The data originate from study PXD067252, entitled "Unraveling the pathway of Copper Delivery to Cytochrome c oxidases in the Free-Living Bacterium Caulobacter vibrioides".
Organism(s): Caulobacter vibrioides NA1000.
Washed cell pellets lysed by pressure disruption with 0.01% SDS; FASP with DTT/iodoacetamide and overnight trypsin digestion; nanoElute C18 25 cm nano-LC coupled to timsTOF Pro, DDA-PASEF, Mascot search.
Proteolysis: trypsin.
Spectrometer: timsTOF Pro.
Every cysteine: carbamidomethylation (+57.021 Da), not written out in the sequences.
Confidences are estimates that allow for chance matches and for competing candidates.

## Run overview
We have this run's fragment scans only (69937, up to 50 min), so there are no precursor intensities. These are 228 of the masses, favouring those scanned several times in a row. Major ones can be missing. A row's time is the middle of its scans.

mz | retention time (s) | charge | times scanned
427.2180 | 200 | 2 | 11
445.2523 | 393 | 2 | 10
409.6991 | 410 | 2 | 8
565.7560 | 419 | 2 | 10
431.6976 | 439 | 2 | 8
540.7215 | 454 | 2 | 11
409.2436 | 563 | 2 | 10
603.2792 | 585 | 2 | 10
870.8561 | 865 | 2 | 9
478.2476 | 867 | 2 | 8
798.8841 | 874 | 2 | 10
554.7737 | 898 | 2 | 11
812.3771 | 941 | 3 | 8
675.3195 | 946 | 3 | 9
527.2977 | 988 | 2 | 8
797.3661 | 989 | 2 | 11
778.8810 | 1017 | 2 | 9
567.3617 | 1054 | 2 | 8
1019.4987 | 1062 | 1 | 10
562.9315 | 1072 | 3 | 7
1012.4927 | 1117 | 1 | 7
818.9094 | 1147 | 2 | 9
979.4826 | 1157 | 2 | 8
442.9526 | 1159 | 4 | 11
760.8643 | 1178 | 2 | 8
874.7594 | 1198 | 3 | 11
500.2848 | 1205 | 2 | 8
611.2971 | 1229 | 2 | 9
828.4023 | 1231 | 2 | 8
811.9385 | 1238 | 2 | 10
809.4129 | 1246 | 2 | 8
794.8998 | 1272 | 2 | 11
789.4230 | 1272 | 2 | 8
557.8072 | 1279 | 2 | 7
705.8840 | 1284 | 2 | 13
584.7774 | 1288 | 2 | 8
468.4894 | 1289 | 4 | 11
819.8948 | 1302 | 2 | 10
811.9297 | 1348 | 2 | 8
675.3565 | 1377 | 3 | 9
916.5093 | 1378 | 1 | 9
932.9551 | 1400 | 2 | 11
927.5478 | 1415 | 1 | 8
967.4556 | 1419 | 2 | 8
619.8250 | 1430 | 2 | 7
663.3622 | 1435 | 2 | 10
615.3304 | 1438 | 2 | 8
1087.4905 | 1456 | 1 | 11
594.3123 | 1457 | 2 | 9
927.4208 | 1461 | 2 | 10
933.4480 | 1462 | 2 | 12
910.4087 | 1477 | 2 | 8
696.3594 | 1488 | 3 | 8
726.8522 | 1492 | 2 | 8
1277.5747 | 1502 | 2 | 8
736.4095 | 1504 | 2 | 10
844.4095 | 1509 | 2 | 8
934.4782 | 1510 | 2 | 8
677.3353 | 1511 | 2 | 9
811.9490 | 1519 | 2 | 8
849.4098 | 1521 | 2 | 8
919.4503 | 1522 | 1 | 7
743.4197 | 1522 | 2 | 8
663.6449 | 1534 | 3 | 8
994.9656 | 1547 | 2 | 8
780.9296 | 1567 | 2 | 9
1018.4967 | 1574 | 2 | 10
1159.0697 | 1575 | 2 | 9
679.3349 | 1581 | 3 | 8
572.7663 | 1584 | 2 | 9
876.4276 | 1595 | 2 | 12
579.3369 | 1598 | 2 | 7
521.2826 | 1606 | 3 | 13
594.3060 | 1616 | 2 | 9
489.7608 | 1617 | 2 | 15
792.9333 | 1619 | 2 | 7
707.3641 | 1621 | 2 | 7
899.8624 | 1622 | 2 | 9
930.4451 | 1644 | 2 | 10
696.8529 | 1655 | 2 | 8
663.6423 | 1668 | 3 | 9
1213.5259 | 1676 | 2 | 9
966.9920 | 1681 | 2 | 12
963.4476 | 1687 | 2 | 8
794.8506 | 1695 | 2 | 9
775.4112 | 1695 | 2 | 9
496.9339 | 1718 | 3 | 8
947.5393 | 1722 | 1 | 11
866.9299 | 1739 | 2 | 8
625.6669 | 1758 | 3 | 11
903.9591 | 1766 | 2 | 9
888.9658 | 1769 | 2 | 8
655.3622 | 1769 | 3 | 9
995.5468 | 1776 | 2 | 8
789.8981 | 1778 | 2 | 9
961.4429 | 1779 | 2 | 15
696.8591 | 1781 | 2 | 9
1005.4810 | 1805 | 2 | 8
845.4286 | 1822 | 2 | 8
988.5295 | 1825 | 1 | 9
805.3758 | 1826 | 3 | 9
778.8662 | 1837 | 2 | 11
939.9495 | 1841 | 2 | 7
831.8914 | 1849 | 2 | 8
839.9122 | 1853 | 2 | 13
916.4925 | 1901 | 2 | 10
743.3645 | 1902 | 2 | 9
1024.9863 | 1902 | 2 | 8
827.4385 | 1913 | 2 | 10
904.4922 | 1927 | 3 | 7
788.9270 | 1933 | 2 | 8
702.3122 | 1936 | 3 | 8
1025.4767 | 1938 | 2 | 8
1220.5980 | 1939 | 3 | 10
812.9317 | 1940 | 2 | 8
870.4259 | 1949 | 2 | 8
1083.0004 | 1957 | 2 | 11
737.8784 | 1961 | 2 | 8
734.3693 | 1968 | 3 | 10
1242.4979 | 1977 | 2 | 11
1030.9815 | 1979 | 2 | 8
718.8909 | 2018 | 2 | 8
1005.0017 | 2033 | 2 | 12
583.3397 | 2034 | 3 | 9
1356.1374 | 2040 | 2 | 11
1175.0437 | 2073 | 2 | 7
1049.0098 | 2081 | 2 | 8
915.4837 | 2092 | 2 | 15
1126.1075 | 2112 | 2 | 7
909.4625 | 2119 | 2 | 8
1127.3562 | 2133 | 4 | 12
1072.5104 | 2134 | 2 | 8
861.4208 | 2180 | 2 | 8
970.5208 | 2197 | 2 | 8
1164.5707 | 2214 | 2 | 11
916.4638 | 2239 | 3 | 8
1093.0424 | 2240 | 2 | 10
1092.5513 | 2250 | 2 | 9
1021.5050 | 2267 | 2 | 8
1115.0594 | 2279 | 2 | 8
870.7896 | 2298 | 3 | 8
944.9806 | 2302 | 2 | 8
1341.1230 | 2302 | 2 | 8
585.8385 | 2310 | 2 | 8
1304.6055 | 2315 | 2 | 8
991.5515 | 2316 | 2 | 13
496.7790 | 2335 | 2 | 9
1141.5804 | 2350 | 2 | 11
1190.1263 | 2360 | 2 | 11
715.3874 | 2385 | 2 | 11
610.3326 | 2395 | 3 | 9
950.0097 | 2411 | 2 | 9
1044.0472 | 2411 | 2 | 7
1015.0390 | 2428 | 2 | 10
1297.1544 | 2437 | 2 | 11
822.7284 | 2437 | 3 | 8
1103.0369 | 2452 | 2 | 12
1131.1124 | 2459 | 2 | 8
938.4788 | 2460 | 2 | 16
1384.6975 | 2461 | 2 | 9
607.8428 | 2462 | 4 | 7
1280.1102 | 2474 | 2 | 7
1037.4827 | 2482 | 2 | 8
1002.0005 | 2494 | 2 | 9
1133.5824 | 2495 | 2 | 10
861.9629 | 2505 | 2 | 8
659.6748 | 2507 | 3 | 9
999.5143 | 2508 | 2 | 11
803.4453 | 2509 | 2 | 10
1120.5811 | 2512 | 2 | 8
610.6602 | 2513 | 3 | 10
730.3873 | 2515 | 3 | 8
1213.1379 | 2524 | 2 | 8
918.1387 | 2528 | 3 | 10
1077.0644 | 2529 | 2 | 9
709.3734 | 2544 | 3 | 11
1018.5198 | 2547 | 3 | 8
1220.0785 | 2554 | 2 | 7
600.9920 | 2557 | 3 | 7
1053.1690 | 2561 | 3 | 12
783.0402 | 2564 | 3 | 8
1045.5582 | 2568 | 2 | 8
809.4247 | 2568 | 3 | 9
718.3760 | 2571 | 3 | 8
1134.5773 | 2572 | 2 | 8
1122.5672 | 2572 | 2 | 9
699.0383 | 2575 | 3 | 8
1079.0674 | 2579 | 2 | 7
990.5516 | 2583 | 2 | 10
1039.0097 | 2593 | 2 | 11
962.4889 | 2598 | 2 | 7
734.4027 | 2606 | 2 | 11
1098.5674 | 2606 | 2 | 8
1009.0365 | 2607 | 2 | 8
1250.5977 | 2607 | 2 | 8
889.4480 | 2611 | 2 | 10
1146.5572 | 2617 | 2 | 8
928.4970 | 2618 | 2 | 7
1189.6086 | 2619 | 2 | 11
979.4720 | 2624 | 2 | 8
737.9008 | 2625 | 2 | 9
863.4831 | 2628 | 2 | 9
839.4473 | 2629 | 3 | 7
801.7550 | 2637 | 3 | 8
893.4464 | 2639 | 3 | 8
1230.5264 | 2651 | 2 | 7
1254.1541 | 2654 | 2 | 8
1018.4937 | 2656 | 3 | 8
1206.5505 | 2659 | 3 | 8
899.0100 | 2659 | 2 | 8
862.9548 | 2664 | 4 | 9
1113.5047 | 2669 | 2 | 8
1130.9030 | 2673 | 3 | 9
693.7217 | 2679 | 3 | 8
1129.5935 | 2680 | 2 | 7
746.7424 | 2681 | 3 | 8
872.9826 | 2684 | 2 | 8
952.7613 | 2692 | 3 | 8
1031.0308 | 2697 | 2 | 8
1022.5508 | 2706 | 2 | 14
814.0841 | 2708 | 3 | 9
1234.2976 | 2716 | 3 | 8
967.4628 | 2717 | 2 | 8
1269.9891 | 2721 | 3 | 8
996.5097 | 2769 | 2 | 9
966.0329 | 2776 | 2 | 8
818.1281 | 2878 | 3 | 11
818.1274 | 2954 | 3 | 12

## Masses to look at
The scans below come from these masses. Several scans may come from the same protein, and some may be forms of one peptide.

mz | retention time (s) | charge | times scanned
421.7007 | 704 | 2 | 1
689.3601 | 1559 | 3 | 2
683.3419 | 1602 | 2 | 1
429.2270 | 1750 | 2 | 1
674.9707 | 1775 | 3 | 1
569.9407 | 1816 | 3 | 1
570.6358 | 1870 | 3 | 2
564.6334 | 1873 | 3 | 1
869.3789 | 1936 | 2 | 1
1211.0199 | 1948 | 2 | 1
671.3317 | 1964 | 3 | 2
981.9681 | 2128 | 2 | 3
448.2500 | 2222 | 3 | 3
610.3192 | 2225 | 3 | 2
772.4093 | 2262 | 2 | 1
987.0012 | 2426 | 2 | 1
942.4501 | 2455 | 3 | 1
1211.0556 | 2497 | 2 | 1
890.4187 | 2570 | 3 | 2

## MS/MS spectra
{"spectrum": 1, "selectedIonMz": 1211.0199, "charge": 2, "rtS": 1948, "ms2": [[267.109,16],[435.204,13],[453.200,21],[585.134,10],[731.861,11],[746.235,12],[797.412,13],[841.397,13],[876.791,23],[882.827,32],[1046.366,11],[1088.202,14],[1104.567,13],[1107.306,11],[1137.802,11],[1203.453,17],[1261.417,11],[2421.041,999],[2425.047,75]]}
Peak annotations: 267.11: b2 +HE | 435.20: b4-H2O | 2421.04: p
Best hit: HESVETCCEWGNACGAIVVSR
Conf.: tentative
From: 5-dehydro-2-deoxygluconokinase IolC (iolC, A0A0H3C6B4), if the peptide is right

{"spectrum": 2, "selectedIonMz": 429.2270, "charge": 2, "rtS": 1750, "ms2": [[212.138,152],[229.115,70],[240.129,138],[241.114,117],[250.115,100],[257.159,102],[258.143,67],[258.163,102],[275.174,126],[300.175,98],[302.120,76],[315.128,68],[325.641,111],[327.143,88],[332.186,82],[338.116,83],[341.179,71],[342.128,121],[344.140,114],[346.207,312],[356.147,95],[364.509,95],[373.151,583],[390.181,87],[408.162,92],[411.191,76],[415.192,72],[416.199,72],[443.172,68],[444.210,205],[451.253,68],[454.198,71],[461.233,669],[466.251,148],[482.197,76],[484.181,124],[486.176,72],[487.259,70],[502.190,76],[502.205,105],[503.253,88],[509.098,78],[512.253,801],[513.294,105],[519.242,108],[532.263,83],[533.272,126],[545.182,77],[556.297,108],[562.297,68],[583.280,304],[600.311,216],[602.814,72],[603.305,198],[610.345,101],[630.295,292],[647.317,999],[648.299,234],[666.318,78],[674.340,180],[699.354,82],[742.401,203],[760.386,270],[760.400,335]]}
Peak annotations: 275.17: y2 +QK | 346.21: y3 +A | 461.23: y4 +D | 647.32: y5 +W | 760.40: y6 +L | 512.25: b4 | 583.28: b5 +A | 257.16: y2-H2O | 258.14: y2-NH3 | 444.21: y4-NH3 | 630.30: y5-NH3 | 742.40: y6-H2O | 315.13: int(DAQ) | 373.15: int(WDA)
Best hit: PLWDAQK
Conf.: firm
From: Uncharacterized protein (CCNA_02295, A0A0H3C8Q2)

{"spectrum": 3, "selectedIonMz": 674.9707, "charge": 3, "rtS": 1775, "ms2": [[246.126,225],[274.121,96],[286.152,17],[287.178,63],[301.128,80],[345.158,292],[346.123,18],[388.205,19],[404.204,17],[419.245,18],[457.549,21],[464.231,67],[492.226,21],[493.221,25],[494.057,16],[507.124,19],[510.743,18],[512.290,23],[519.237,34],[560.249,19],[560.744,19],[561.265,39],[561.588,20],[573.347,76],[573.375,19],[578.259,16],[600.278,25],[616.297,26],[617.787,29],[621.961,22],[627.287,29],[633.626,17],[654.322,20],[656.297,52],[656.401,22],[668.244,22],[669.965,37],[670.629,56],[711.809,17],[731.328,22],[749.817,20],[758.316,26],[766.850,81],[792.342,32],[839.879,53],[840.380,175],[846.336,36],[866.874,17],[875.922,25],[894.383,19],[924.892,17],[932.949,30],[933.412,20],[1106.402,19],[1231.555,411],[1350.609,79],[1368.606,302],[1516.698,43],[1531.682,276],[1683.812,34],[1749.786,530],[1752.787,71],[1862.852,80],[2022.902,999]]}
Peak annotations: 573.35: y4 | 287.18: y4^2 | 388.21: y6^2 +SD | 1231.56: y10 | 1368.61: y11 +H | 1531.68: y12 +Y | 839.88: y13^2 +F | 560.25: y13^3 | 1749.79: y14 +A | 1862.85: y15 +L | 274.12: b2 +CL | 345.16: b3 +A | 492.23: b4 +F | 792.34: b6 +YH | 924.89: b15^2 | 286.15: y2-H2O | 1350.61: y11-H2O | 866.87: y14-NH3^2 | 246.13: a2 | 464.23: a4 | 2022.90: p | 301.13: int(YH) | 519.24: int(AFYH)
Best hit: CLAFYHPDDESDLRER
Conf.: firm
From: 5-dehydro-2-deoxygluconokinase IolC (iolC, A0A0H3C6B4)

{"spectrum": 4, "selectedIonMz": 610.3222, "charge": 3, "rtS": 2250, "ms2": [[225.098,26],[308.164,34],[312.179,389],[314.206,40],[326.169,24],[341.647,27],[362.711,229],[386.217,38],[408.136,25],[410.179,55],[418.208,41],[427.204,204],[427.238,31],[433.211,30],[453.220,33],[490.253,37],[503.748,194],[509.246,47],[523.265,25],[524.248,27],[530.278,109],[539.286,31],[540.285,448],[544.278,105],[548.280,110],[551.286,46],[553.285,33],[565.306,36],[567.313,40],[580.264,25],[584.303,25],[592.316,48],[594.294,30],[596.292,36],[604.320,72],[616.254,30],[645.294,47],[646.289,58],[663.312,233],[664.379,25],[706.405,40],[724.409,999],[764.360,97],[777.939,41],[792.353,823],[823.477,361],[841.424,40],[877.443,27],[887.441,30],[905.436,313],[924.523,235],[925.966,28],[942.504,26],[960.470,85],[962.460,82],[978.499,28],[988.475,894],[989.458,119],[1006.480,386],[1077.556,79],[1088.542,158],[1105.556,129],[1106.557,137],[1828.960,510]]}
Peak annotations: 312.18: y2 +HR | 427.20: y3 +D | 540.29: y4 +I | 724.41: y6 +LA | 362.71: y6^2 | 823.48: y7 +V | 924.52: y8 +T | 548.28: b4 | 663.31: b5 +D | 792.35: b6 +E | 905.44: b7 +L | 453.22: b7^2 | 1006.48: b8 +T | 503.75: b8^2 | 1105.56: b9 +V | 553.29: b9^2 | 410.18: y3-NH3 | 523.27: y4-NH3 | 594.29: y5-NH3 | 706.41: y6-H2O | 530.28: b4-H2O | 645.29: b5-H2O | 646.29: b5-NH3 | 887.44: b7-H2O | 988.48: b8-H2O | 989.46: b8-NH3 | 1088.54: b9-NH3 | 544.28: b9-H2O^2 | 764.36: a6 | 877.44: a7 | 1077.56: a9 | 604.32: p-H2O^3 | 1828.96: p | 314.21: int(LTV) | 1106.56: b9 iso1
Best hit: ERVYDELTVLAIDHR
Conf.: firm
From: 5-dehydro-2-deoxygluconokinase IolC (iolC, A0A0H3C6B4)

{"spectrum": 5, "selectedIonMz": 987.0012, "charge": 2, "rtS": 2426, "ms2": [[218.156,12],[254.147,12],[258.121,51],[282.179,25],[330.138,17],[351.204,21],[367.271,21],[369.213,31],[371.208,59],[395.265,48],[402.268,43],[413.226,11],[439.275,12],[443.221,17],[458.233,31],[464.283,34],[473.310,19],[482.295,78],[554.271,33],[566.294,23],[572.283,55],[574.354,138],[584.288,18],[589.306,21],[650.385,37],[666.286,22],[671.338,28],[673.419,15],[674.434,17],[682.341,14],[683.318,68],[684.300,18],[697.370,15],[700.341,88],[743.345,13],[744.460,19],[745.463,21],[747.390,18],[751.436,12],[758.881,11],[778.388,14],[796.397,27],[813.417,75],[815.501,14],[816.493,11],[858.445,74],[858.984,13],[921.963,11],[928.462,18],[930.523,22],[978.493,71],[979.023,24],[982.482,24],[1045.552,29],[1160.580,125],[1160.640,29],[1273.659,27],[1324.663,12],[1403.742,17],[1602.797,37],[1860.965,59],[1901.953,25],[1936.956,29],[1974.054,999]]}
Peak annotations: 402.27: y4 | 473.31: y5 +A | 574.35: y6 +T | 673.42: y7 +V | 744.46: y8 +A | 815.50: y9 +A | 930.52: y10 +D | 1045.55: y11 +D | 1160.58: y12 +D | 1273.66: y13 +I | 1602.80: y16 +SNQ | 858.45: y17^2 +L | 1901.95: y18 +W | 258.12: b2 +AW | 371.21: b3 +L | 458.23: b4 +S | 572.28: b5 +N | 700.34: b6 +Q | 813.42: b7 +I | 928.46: b8 +D | 554.27: b5-H2O | 682.34: b6-H2O | 683.32: b6-NH3 | 796.40: b7-NH3 | 978.49: p-NH3^2 | 330.14: int(SNQ) | 443.22: int(LSNQ)
Best hit: AWLSNQIDDDAAVTALAAK
Conf.: firm
From: 5-dehydro-2-deoxygluconokinase IolC (iolC, A0A0H3C6B4)

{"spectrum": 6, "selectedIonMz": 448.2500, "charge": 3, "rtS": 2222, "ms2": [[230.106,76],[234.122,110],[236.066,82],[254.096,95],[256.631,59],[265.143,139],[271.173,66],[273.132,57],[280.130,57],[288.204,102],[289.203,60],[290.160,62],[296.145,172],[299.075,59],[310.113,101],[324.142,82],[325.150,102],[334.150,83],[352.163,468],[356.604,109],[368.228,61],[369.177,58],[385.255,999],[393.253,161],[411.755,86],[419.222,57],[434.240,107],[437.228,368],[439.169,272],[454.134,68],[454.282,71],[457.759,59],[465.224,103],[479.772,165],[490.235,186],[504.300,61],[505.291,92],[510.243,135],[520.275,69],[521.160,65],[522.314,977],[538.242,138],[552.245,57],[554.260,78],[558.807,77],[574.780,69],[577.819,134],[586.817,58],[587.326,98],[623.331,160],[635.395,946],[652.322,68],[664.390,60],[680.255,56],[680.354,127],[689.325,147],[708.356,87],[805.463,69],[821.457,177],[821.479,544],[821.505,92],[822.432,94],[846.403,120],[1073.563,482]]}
Peak annotations: 288.20: y2 +IR | 385.26: y3 +P | 522.31: y4 +H | 635.40: y5 +L | 821.48: y6 +W | 479.77: y7^2 +H | 1073.56: y8 +D | 586.82: y9^2 +V | 708.36: b6 | 271.17: y2-NH3 | 368.23: y3-NH3 | 504.30: y4-H2O | 505.29: y4-NH3 | 577.82: y9-H2O^2 | 680.35: a6 | 352.16: int(VDH) | 437.23: int(HWL) | 439.17: int(DHW) | 538.24: int(VDHW)
Best hit: GLVDHWLHPIR
Conf.: firm
From: Carbonic anhydrase (CCNA_03684, A0A0H3CC78)

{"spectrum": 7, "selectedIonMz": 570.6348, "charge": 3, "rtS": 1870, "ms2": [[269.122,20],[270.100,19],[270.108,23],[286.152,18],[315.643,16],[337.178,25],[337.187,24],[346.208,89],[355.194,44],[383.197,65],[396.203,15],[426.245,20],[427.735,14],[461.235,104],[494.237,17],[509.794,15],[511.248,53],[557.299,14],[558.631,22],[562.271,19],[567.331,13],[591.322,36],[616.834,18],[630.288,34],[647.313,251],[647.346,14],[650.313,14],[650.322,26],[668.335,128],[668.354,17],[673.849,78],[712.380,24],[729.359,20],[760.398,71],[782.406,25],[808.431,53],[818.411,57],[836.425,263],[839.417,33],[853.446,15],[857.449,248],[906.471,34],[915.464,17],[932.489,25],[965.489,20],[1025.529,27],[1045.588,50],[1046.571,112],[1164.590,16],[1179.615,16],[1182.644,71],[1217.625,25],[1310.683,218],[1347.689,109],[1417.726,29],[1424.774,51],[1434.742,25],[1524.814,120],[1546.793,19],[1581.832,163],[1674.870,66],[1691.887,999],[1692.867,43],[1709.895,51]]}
Compared with scan 2, this peptide measures about 852.44 Da heavier. Shared peaks include scan 2's y3, y4, y5 and y6.
Peak annotations: 346.21: y3 +AQK | 461.24: y4 +D | 647.31: y5 +W | 760.40: y6 +L | 857.45: y7 +P | 1025.53: y9 +PA | 591.32: y10^2 +R | 1310.68: y11 +E | 712.38: y12^2 +L | 1524.81: y13 +T | 1581.83: y14 +G | 782.41: b7 | 853.45: b8 +A | 630.29: y5-NH3 | 315.64: y5-NH3^2 | 269.12: b3-H2O | 270.11: b3-NH3 | 511.25: b5-H2O | 668.34: b6-NH3 | 836.43: b8-NH3 | 932.49: b9-H2O | 1046.57: b10-NH3 | 673.85: b12-H2O^2 | 1417.73: b13-H2O | 1709.90: p | 286.15: int(ER)
Best hit: QGTLERPAPLWDAQK
Conf.: firm
From: Uncharacterized protein (CCNA_02295, A0A0H3C8Q2)

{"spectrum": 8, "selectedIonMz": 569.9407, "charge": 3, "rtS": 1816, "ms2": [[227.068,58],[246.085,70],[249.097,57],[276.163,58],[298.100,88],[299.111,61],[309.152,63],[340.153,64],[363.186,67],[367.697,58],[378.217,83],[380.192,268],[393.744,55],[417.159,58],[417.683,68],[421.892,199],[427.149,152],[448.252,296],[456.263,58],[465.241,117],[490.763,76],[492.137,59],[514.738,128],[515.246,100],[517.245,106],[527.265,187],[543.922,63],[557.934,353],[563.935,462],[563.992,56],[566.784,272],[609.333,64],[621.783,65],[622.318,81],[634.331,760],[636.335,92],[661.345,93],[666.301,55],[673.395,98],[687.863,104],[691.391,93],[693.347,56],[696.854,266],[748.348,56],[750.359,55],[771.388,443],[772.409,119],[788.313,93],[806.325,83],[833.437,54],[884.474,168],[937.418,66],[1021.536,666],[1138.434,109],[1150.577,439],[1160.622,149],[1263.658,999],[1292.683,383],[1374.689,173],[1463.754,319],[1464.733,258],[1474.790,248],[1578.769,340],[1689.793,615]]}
Peak annotations: 276.16: y2 +TR | 448.25: y4 +AT | 634.33: y5 +W | 771.39: y6 +H | 884.47: y7 +I | 1021.54: y8 +H | 1150.58: y9 +E | 1263.66: y10 +L | 696.85: y11^2 +E | 1463.75: y12 +A | 1578.77: y13 +D | 937.42: b8 | 666.30: b11^2 +HWA | 309.15: y5-NH3^2 | 566.78: y9-H2O^2 | 1374.69: y11-H2O | 227.07: b2-H2O | 298.10: b3-H2O | 427.15: b4-H2O | 806.33: b7-H2O | 621.78: b10-H2O^2 | 563.94: p-H2O^3 | 380.19: int(LEH)
Best hit: EDAELEHIHWATTR
Conf.: firm
From: 5-dehydro-2-deoxygluconokinase IolC (iolC, A0A0H3C6B4)

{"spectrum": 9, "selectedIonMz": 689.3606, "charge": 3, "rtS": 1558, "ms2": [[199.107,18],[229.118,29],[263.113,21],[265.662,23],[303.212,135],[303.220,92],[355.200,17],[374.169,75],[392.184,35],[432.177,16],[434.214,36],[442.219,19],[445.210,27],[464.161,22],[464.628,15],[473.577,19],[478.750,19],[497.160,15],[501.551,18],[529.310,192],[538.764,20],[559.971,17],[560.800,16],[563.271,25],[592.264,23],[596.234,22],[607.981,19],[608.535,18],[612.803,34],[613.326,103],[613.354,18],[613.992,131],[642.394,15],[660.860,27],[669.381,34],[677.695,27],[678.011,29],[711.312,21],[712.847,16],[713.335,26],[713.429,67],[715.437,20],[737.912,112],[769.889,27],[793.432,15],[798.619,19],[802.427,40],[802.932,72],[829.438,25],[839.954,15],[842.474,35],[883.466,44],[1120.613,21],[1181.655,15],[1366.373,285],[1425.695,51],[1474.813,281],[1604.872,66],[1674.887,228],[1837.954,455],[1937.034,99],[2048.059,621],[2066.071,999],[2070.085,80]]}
Peak annotations: 303.21: y2 +KR | 529.31: y4 +PE | 642.39: y5 +I | 713.43: y6 +A | 842.47: y7 +E | 1181.66: y10 +PEL | 669.38: y11^2 +R | 1474.81: y12 +H | 737.91: y12^2 | 802.43: y13^2 +E | 1674.89: y14 +A | 1837.95: y15 +Y | 613.33: y15^3 | 1937.03: y16 +V | 229.12: b2 +EV | 392.18: b3 +Y | 592.26: b5 +AE | 612.80: b10^2 | 712.85: b12^2 +EA | 660.86: y11-NH3^2 | 793.43: y13-H2O^2 | 829.44: y14-NH3^2 | 374.17: b3-H2O | 445.21: b4-H2O | 711.31: b6-H2O | 434.21: b7-H2O^2 | 2066.07: p | 355.20: int(PEK) | 802.93: y13^2 iso1
Best hit: EVYAEHRPELEAIPEKR
Conf.: firm
From: Carbonic anhydrase (CCNA_03684, A0A0H3CC78)

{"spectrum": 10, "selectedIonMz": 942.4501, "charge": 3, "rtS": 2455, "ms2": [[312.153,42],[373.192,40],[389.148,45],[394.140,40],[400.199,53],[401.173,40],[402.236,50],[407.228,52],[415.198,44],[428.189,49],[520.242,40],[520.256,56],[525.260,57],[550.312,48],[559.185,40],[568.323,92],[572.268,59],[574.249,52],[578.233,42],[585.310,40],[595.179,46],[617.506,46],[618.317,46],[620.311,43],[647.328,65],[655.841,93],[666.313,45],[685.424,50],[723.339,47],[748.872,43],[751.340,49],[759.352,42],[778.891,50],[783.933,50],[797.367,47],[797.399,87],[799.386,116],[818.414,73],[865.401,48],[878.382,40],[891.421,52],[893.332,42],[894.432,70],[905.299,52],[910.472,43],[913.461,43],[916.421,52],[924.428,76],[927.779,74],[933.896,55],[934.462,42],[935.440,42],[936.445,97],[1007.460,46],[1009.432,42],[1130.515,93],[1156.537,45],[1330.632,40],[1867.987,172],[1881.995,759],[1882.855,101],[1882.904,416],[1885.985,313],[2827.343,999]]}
Peak annotations: 568.32: y5 | 1156.54: y21^2 | 401.17: b3 +RED | 797.37: b7 | 910.47: b8 +L | 520.26: b9^2 +E | 620.31: b11^2 +VT | 655.84: b12^2 +A | 748.87: b13^2 +W | 799.39: b14^2 +T | 1007.46: b18^2 | 647.33: b12-NH3^2 | 936.45: p-H2O^3
Best hit: REDLPADLEVTAWTDDGEIMGVQHK
Conf.: good
From: Anthranilate synthase component II/para-aminobenzoate synthase glutamine amidotransferase component II (CCNA_01974, A0A0H3C7W3)

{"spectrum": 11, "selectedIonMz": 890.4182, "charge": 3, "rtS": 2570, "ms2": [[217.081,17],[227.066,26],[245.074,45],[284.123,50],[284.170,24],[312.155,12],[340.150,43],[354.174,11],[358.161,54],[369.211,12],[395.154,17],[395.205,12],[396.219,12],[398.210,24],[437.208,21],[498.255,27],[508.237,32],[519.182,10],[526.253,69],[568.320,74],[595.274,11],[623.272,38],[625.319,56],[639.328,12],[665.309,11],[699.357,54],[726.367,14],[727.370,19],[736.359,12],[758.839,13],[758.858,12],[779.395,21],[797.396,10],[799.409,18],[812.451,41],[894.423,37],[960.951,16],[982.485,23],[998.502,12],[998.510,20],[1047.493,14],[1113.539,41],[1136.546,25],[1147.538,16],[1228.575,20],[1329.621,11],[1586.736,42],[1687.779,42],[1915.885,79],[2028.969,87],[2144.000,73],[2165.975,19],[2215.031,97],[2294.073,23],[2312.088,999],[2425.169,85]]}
Peak annotations: 284.17: y2 +HK | 568.32: y5 +GVQ | 699.36: y6 +M | 812.45: y7 +I | 998.51: y9 +GE | 1113.54: y10 +D | 1228.58: y11 +D | 1329.62: y12 +T | 665.31: y12^2 | 1586.74: y14 +AW | 1687.78: y15 +T | 1915.89: y17 +EV | 2028.97: y18 +L | 2144.00: y19 +D | 2215.03: y20 +A | 2312.09: y21 +P | 2425.17: y22 +L | 245.07: b2 +ED | 358.16: b3 +L | 526.25: b5 +PA | 982.49: b9 | 395.21: y3-NH3 | 398.21: y7-NH3^2 | 2294.07: y21-H2O | 1147.54: y21-H2O^2 | 227.07: b2-H2O | 340.15: b3-H2O | 437.21: b4-H2O | 508.24: b5-H2O | 623.27: b6-H2O | 736.36: b7-H2O | 1136.55: b11-H2O | 217.08: a2 | 498.26: a5 | 284.12: int(PAD) | 625.32: int(PADLEV)
Best hit: EDLPADLEVTAWTDDGEIMGVQHK
Conf.: firm
From: Anthranilate synthase component II/para-aminobenzoate synthase glutamine amidotransferase component II (CCNA_01974, A0A0H3C7W3)

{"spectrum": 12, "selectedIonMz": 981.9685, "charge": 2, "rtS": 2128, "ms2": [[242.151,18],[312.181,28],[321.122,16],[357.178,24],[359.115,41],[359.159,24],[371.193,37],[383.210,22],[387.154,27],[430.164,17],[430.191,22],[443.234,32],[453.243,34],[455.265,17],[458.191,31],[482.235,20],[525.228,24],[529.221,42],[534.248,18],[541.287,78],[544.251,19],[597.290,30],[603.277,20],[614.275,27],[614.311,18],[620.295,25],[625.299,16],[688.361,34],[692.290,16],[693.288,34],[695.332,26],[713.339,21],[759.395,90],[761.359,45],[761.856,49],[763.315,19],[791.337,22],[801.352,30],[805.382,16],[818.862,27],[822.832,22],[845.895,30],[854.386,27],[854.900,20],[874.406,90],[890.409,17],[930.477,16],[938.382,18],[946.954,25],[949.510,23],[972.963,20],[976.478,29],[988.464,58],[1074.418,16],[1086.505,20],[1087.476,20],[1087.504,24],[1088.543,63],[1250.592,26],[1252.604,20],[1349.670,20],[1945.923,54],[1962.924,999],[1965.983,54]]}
Peak annotations: none made
Best hit: unidentified

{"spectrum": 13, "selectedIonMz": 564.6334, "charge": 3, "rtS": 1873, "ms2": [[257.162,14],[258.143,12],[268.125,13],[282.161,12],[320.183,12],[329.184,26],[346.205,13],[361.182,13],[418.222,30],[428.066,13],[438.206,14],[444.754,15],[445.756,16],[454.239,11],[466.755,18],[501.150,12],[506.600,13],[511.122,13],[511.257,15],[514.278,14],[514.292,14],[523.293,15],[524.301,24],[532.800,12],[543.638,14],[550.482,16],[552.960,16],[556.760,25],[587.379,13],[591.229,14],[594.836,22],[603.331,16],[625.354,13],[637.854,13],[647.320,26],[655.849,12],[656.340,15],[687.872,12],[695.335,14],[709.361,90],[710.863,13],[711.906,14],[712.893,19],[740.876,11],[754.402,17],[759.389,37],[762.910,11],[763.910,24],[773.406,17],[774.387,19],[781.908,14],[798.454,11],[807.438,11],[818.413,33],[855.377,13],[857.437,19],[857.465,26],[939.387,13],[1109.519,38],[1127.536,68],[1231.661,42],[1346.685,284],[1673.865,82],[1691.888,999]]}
Peak annotations: none made
Best hit: none found

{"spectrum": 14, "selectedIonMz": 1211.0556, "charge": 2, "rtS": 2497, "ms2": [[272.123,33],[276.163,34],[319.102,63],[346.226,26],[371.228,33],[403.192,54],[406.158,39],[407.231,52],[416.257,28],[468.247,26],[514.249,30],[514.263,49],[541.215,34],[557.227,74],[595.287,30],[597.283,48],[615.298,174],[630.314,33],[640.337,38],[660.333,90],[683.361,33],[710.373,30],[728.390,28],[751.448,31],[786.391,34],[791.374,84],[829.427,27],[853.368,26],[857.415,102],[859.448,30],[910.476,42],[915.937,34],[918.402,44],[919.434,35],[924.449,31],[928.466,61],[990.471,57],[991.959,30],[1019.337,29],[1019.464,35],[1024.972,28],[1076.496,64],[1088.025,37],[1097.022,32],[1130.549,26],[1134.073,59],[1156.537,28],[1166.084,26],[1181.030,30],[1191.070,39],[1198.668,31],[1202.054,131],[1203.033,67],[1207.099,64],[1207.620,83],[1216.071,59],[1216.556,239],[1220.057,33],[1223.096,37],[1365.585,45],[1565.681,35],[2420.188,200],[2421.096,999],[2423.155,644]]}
Peak annotations: 416.26: y4 | 660.33: y6 +DE | 791.37: y7 +M | 919.43: y8 +Q | 990.47: y9 +A | 1365.59: y12 +MDE | 272.12: b3 +EAA | 514.25: b5 +IE | 615.30: b6 +T | 728.39: b7 +L | 857.42: b8 +E | 928.47: b9 +A | 597.28: b6-H2O | 710.37: b7-H2O | 829.43: a8 | 1202.05: p-H2O^2 | 2421.10: p
Best hit: EAAIETLEAQMDEAQMDEAGLR
Conf.: firm
From: MazE-like antitoxin protein (CCNA_00885, A0A0H3C6J7)

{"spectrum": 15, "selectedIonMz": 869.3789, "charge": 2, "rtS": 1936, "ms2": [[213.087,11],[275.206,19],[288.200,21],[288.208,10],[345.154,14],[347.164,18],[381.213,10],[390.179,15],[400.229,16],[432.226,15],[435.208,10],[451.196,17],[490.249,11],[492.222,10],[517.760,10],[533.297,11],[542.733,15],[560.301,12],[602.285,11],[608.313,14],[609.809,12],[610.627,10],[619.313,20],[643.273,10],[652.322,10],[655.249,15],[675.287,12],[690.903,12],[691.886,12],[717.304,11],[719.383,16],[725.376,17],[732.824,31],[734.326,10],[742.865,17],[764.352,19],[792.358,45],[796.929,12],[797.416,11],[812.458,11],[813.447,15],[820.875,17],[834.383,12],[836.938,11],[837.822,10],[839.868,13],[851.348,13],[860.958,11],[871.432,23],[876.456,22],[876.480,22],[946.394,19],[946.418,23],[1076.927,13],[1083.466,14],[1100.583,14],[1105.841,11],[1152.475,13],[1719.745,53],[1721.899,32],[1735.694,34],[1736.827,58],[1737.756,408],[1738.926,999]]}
Compared with scan 3, this peptide measures about 285.15 Da lighter. The peaks in common include scan 3's b3, b4 and b6. Shifted by that mass: scan 3's y4 to 288.20 (y2 here), y10 to 946.42 (y8 here), y11 to 1083.47 (y9 here).
Peak annotations: 288.20: y2 +LR | 619.31: y5 +ESD | 734.33: y6 +D | 946.42: y8 +PD | 1083.47: y9 +H | 732.82: y12^2 +AFY | 345.15: b3 +CLA | 492.22: b4 +F | 792.36: b6 +YH | 602.29: y5-NH3 | 717.30: y6-NH3 | 764.35: a6 | 1737.76: p
Best hit: CLAFYHPDDESDLR
Conf.: good
From: 5-dehydro-2-deoxygluconokinase IolC (iolC, A0A0H3C6B4)

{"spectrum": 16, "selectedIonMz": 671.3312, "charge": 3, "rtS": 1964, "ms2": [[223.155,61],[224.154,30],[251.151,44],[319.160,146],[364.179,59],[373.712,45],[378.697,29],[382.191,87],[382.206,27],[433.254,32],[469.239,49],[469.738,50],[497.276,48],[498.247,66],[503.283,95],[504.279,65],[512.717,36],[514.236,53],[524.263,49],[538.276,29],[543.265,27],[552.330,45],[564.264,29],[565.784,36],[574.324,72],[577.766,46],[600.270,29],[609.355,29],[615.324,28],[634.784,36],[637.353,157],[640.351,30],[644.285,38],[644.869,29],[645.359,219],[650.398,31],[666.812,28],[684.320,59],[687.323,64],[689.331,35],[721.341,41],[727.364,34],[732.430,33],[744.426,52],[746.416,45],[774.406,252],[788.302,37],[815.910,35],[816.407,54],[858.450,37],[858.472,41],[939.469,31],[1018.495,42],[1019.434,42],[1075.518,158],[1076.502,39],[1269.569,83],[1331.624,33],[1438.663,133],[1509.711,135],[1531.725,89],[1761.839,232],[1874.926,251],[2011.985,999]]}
Peak annotations: 319.16: y3 +DGK | 503.28: y5 +AI | 574.32: y6 +A | 645.36: y7 +A | 744.43: y8 +V | 858.47: y10 +GG | 1018.50: y11 +C | 1075.52: y12 +G | 1531.73: y16 | 815.91: y17^2 +V | 1761.84: y18 +M | 1874.93: y19 +I | 251.15: b2 +HI | 382.19: b3 +M | 637.35: b6 +VVG | 774.41: b7 +H | 469.24: b8^2 +Y | 577.77: b10^2 +GC | 634.78: b12^2 +GG | 684.32: b13^2 +V | 1438.66: b14 +A | 1509.71: b15 +A | 364.18: b3-H2O | 378.70: b7-H2O^2 | 223.16: a2 | 609.36: a6 | 746.42: a7 | 2011.99: p | 469.74: b8^2 iso1 | 816.41: y17^2 iso1
Best hit: HIMVVGHYGCGGVAAAIDGK
Conf.: firm
From: Carbonic anhydrase (CCNA_03684, A0A0H3CC78)

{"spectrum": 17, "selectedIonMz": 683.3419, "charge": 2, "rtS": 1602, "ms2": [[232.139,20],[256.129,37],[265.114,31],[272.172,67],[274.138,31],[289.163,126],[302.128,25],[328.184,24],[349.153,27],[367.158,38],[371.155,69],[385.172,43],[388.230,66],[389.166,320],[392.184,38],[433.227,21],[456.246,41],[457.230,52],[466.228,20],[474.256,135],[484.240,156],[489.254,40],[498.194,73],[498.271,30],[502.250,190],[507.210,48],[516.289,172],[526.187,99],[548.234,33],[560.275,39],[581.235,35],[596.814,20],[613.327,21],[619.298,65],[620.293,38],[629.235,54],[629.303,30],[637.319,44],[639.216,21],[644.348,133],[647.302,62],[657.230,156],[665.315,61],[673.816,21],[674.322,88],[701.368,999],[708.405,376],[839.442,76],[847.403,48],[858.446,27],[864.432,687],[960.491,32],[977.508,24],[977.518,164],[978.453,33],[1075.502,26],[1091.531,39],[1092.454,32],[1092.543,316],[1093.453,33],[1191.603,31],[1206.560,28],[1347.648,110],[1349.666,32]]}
Peak annotations: 232.14: y2 +GR | 289.16: y3 +G | 388.23: y4 +V | 516.29: y5 +Q | 644.35: y6 +Q | 701.37: y7 +G | 864.43: y8 +Y | 977.52: y9 +L | 1092.54: y10 +D | 1191.60: y11 +V | 274.14: b3 +SSV | 389.17: b4 +D | 502.25: b5 +L | 665.32: b6 +Y | 978.45: b9 +GQQ | 847.40: y8-NH3 | 960.49: y9-NH3 | 256.13: b3-H2O | 371.16: b4-H2O | 484.24: b5-H2O | 647.30: b6-H2O | 474.26: a5 | 637.32: a6 | 328.18: int(VDL) | 349.15: int(YGQ) | 392.18: int(DLY)
Best hit: SSVDLYGQQVGGR
Conf.: firm
From: 5-dehydro-2-deoxygluconokinase IolC (iolC, A0A0H3C6B4)
Likely co-fragmented peptide: SADDHMPLPEPR, 2+, precursor 682.82. Ions: 272.17: y2 | 526.19: b5 | 657.23: b6 | 708.41: y6 | 839.44: y7 | 1091.53: y9 | 1206.56: y10

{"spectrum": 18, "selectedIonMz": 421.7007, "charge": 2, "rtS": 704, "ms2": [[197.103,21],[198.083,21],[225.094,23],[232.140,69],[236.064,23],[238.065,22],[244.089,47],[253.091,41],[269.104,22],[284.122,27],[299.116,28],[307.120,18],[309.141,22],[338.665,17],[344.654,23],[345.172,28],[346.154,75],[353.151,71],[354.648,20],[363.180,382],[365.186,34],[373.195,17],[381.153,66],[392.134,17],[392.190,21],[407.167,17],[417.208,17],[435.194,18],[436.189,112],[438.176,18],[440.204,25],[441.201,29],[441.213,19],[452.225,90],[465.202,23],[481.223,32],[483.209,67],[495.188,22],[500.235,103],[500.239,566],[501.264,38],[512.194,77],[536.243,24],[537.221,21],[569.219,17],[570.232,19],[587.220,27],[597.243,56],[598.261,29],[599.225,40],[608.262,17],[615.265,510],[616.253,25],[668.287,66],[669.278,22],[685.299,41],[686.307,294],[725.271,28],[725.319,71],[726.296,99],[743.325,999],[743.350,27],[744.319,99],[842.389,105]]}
Peak annotations: 232.14: y2 +GR | 363.18: y3 +M | 500.24: y4 +H | 615.27: y5 +D | 686.31: y6 +A | 743.33: y7 +G | 668.29: b7 | 345.17: y3-H2O | 346.15: y3-NH3 | 483.21: y4-NH3 | 669.28: y6-NH3 | 725.32: y7-H2O | 726.30: y7-NH3 | 842.39: p | 253.09: int(DH) | 269.10: int(HM) | 381.15: int(GADH)
Best hit: VGADHMGR
Conf.: firm
From: 5-dehydro-2-deoxygluconokinase IolC (iolC, A0A0H3C6B4)

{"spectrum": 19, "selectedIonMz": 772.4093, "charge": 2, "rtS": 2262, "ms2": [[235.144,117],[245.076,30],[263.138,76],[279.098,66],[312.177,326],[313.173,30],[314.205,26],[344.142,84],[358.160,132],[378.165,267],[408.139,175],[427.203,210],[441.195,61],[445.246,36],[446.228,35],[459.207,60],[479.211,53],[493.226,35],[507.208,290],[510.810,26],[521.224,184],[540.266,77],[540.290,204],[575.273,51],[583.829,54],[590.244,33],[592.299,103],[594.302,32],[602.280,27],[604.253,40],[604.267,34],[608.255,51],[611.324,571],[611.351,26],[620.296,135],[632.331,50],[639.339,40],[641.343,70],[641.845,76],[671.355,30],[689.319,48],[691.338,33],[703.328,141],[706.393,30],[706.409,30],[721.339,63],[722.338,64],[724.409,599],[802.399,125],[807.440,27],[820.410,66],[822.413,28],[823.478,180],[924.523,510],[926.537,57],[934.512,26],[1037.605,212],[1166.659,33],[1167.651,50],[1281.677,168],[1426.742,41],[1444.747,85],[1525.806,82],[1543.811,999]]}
Against scan 4, this peptide measures about 285.14 Da lighter. The peaks in common include that scan's y2, y3, y4, y6, y7 and y8. Shifted by that mass: scan 4's b4 to 263.14 (b2 here), b5 to 378.17 (b3 here), b6 to 507.21 (b4 here), b7 to 620.30 (b5 here), b8 to 721.34 (b6 here).
Peak annotations: 312.18: y2 +HR | 427.20: y3 +D | 540.29: y4 +I | 611.32: y5 +A | 724.41: y6 +L | 823.48: y7 +V | 924.52: y8 +T | 1037.61: y9 +L | 1166.66: y10 +E | 583.83: y10^2 | 1281.68: y11 +D | 641.34: y11^2 | 1444.75: y12 +Y | 263.14: b2 +VY | 378.17: b3 +D | 507.21: b4 +E | 620.30: b5 +L | 721.34: b6 +T | 820.41: b7 +V | 594.30: y5-NH3 | 706.39: y6-H2O | 632.33: y11-H2O^2 | 1426.74: y12-H2O | 602.28: b5-H2O | 703.33: b6-H2O | 802.40: b7-H2O | 235.14: a2 | 479.21: a4 | 592.30: a5 | 1543.81: p | 245.08: int(DE) | 279.10: int(YD) | 314.21: int(LTV) | 358.16: int(DEL) | 408.14: int(YDE) | 459.21: int(DELT) | 521.22: int(YDEL) | 641.85: y11^2 iso1
Best hit: VYDELTVLAIDHR
Conf.: firm
From: 5-dehydro-2-deoxygluconokinase IolC (iolC, A0A0H3C6B4)

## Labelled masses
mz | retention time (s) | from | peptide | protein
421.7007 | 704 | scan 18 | VGADHMGR | iolC
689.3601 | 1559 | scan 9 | EVYAEHRPELEAIPEKR | Carbonic anhydrase (A0A0H3CC78)
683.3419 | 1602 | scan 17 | SSVDLYGQQVGGR | iolC
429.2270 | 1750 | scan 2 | PLWDAQK | Uncharacterized protein (A0A0H3C8Q2)
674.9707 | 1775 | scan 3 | CLAFYHPDDESDLRER | iolC
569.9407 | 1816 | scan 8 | EDAELEHIHWATTR | iolC
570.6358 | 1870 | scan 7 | QGTLERPAPLWDAQK | Uncharacterized protein (A0A0H3C8Q2)
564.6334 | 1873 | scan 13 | unlabelled | -
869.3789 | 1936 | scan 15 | CLAFYHPDDESDLR | iolC
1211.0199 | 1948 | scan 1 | HESVETCCEWGNACGAIVVSR (uncertain) | iolC, if the peptide is right
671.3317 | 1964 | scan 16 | HIMVVGHYGCGGVAAAIDGK | Carbonic anhydrase (A0A0H3CC78)
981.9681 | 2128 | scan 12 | unlabelled | -
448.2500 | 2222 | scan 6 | GLVDHWLHPIR | Carbonic anhydrase (A0A0H3CC78)
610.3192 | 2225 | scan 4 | ERVYDELTVLAIDHR | iolC
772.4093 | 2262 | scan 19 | VYDELTVLAIDHR | iolC
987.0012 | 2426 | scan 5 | AWLSNQIDDDAAVTALAAK | iolC
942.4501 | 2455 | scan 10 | REDLPADLEVTAWTDDGEIMGVQHK | Anthranilate synthase component II/para-aminobenzoate synthase glutamine amidotransferase component II (A0A0H3C7W3)
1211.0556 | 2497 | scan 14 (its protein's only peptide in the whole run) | EAAIETLEAQMDEAQMDEAGLR | MazE-like antitoxin protein (A0A0H3C6J7) (rests on one peptide)
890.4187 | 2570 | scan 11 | EDLPADLEVTAWTDDGEIMGVQHK | Anthranilate synthase component II/para-aminobenzoate synthase glutamine amidotransferase component II (A0A0H3C7W3)

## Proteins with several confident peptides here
- Scans 2 and 7: 2 peptides of Uncharacterized protein (CCNA_02295, A0A0H3C8Q2). These scans cover residues 29-43 of its 106 residues.
- Scans 3, 4, 5, 8, 15, 17, 18 and 19: 8 peptides of 5-dehydro-2-deoxygluconokinase IolC (iolC, A0A0H3C6B4). These scans cover residues 16-28, 63-70, 343-371, 468-483 and 605-623 of its 642 residues. Scan 1 may belong here too.
- Scans 6, 9 and 16: 3 peptides of Carbonic anhydrase (CCNA_03684, A0A0H3CC78). These scans cover residues 90-109 and 112-139 of its 222 residues.
- Scans 10 and 11: 2 peptides of Anthranilate synthase component II/para-aminobenzoate synthase glutamine amidotransferase component II (CCNA_01974, A0A0H3C7W3). These scans cover residues 134-158 of its 198 residues.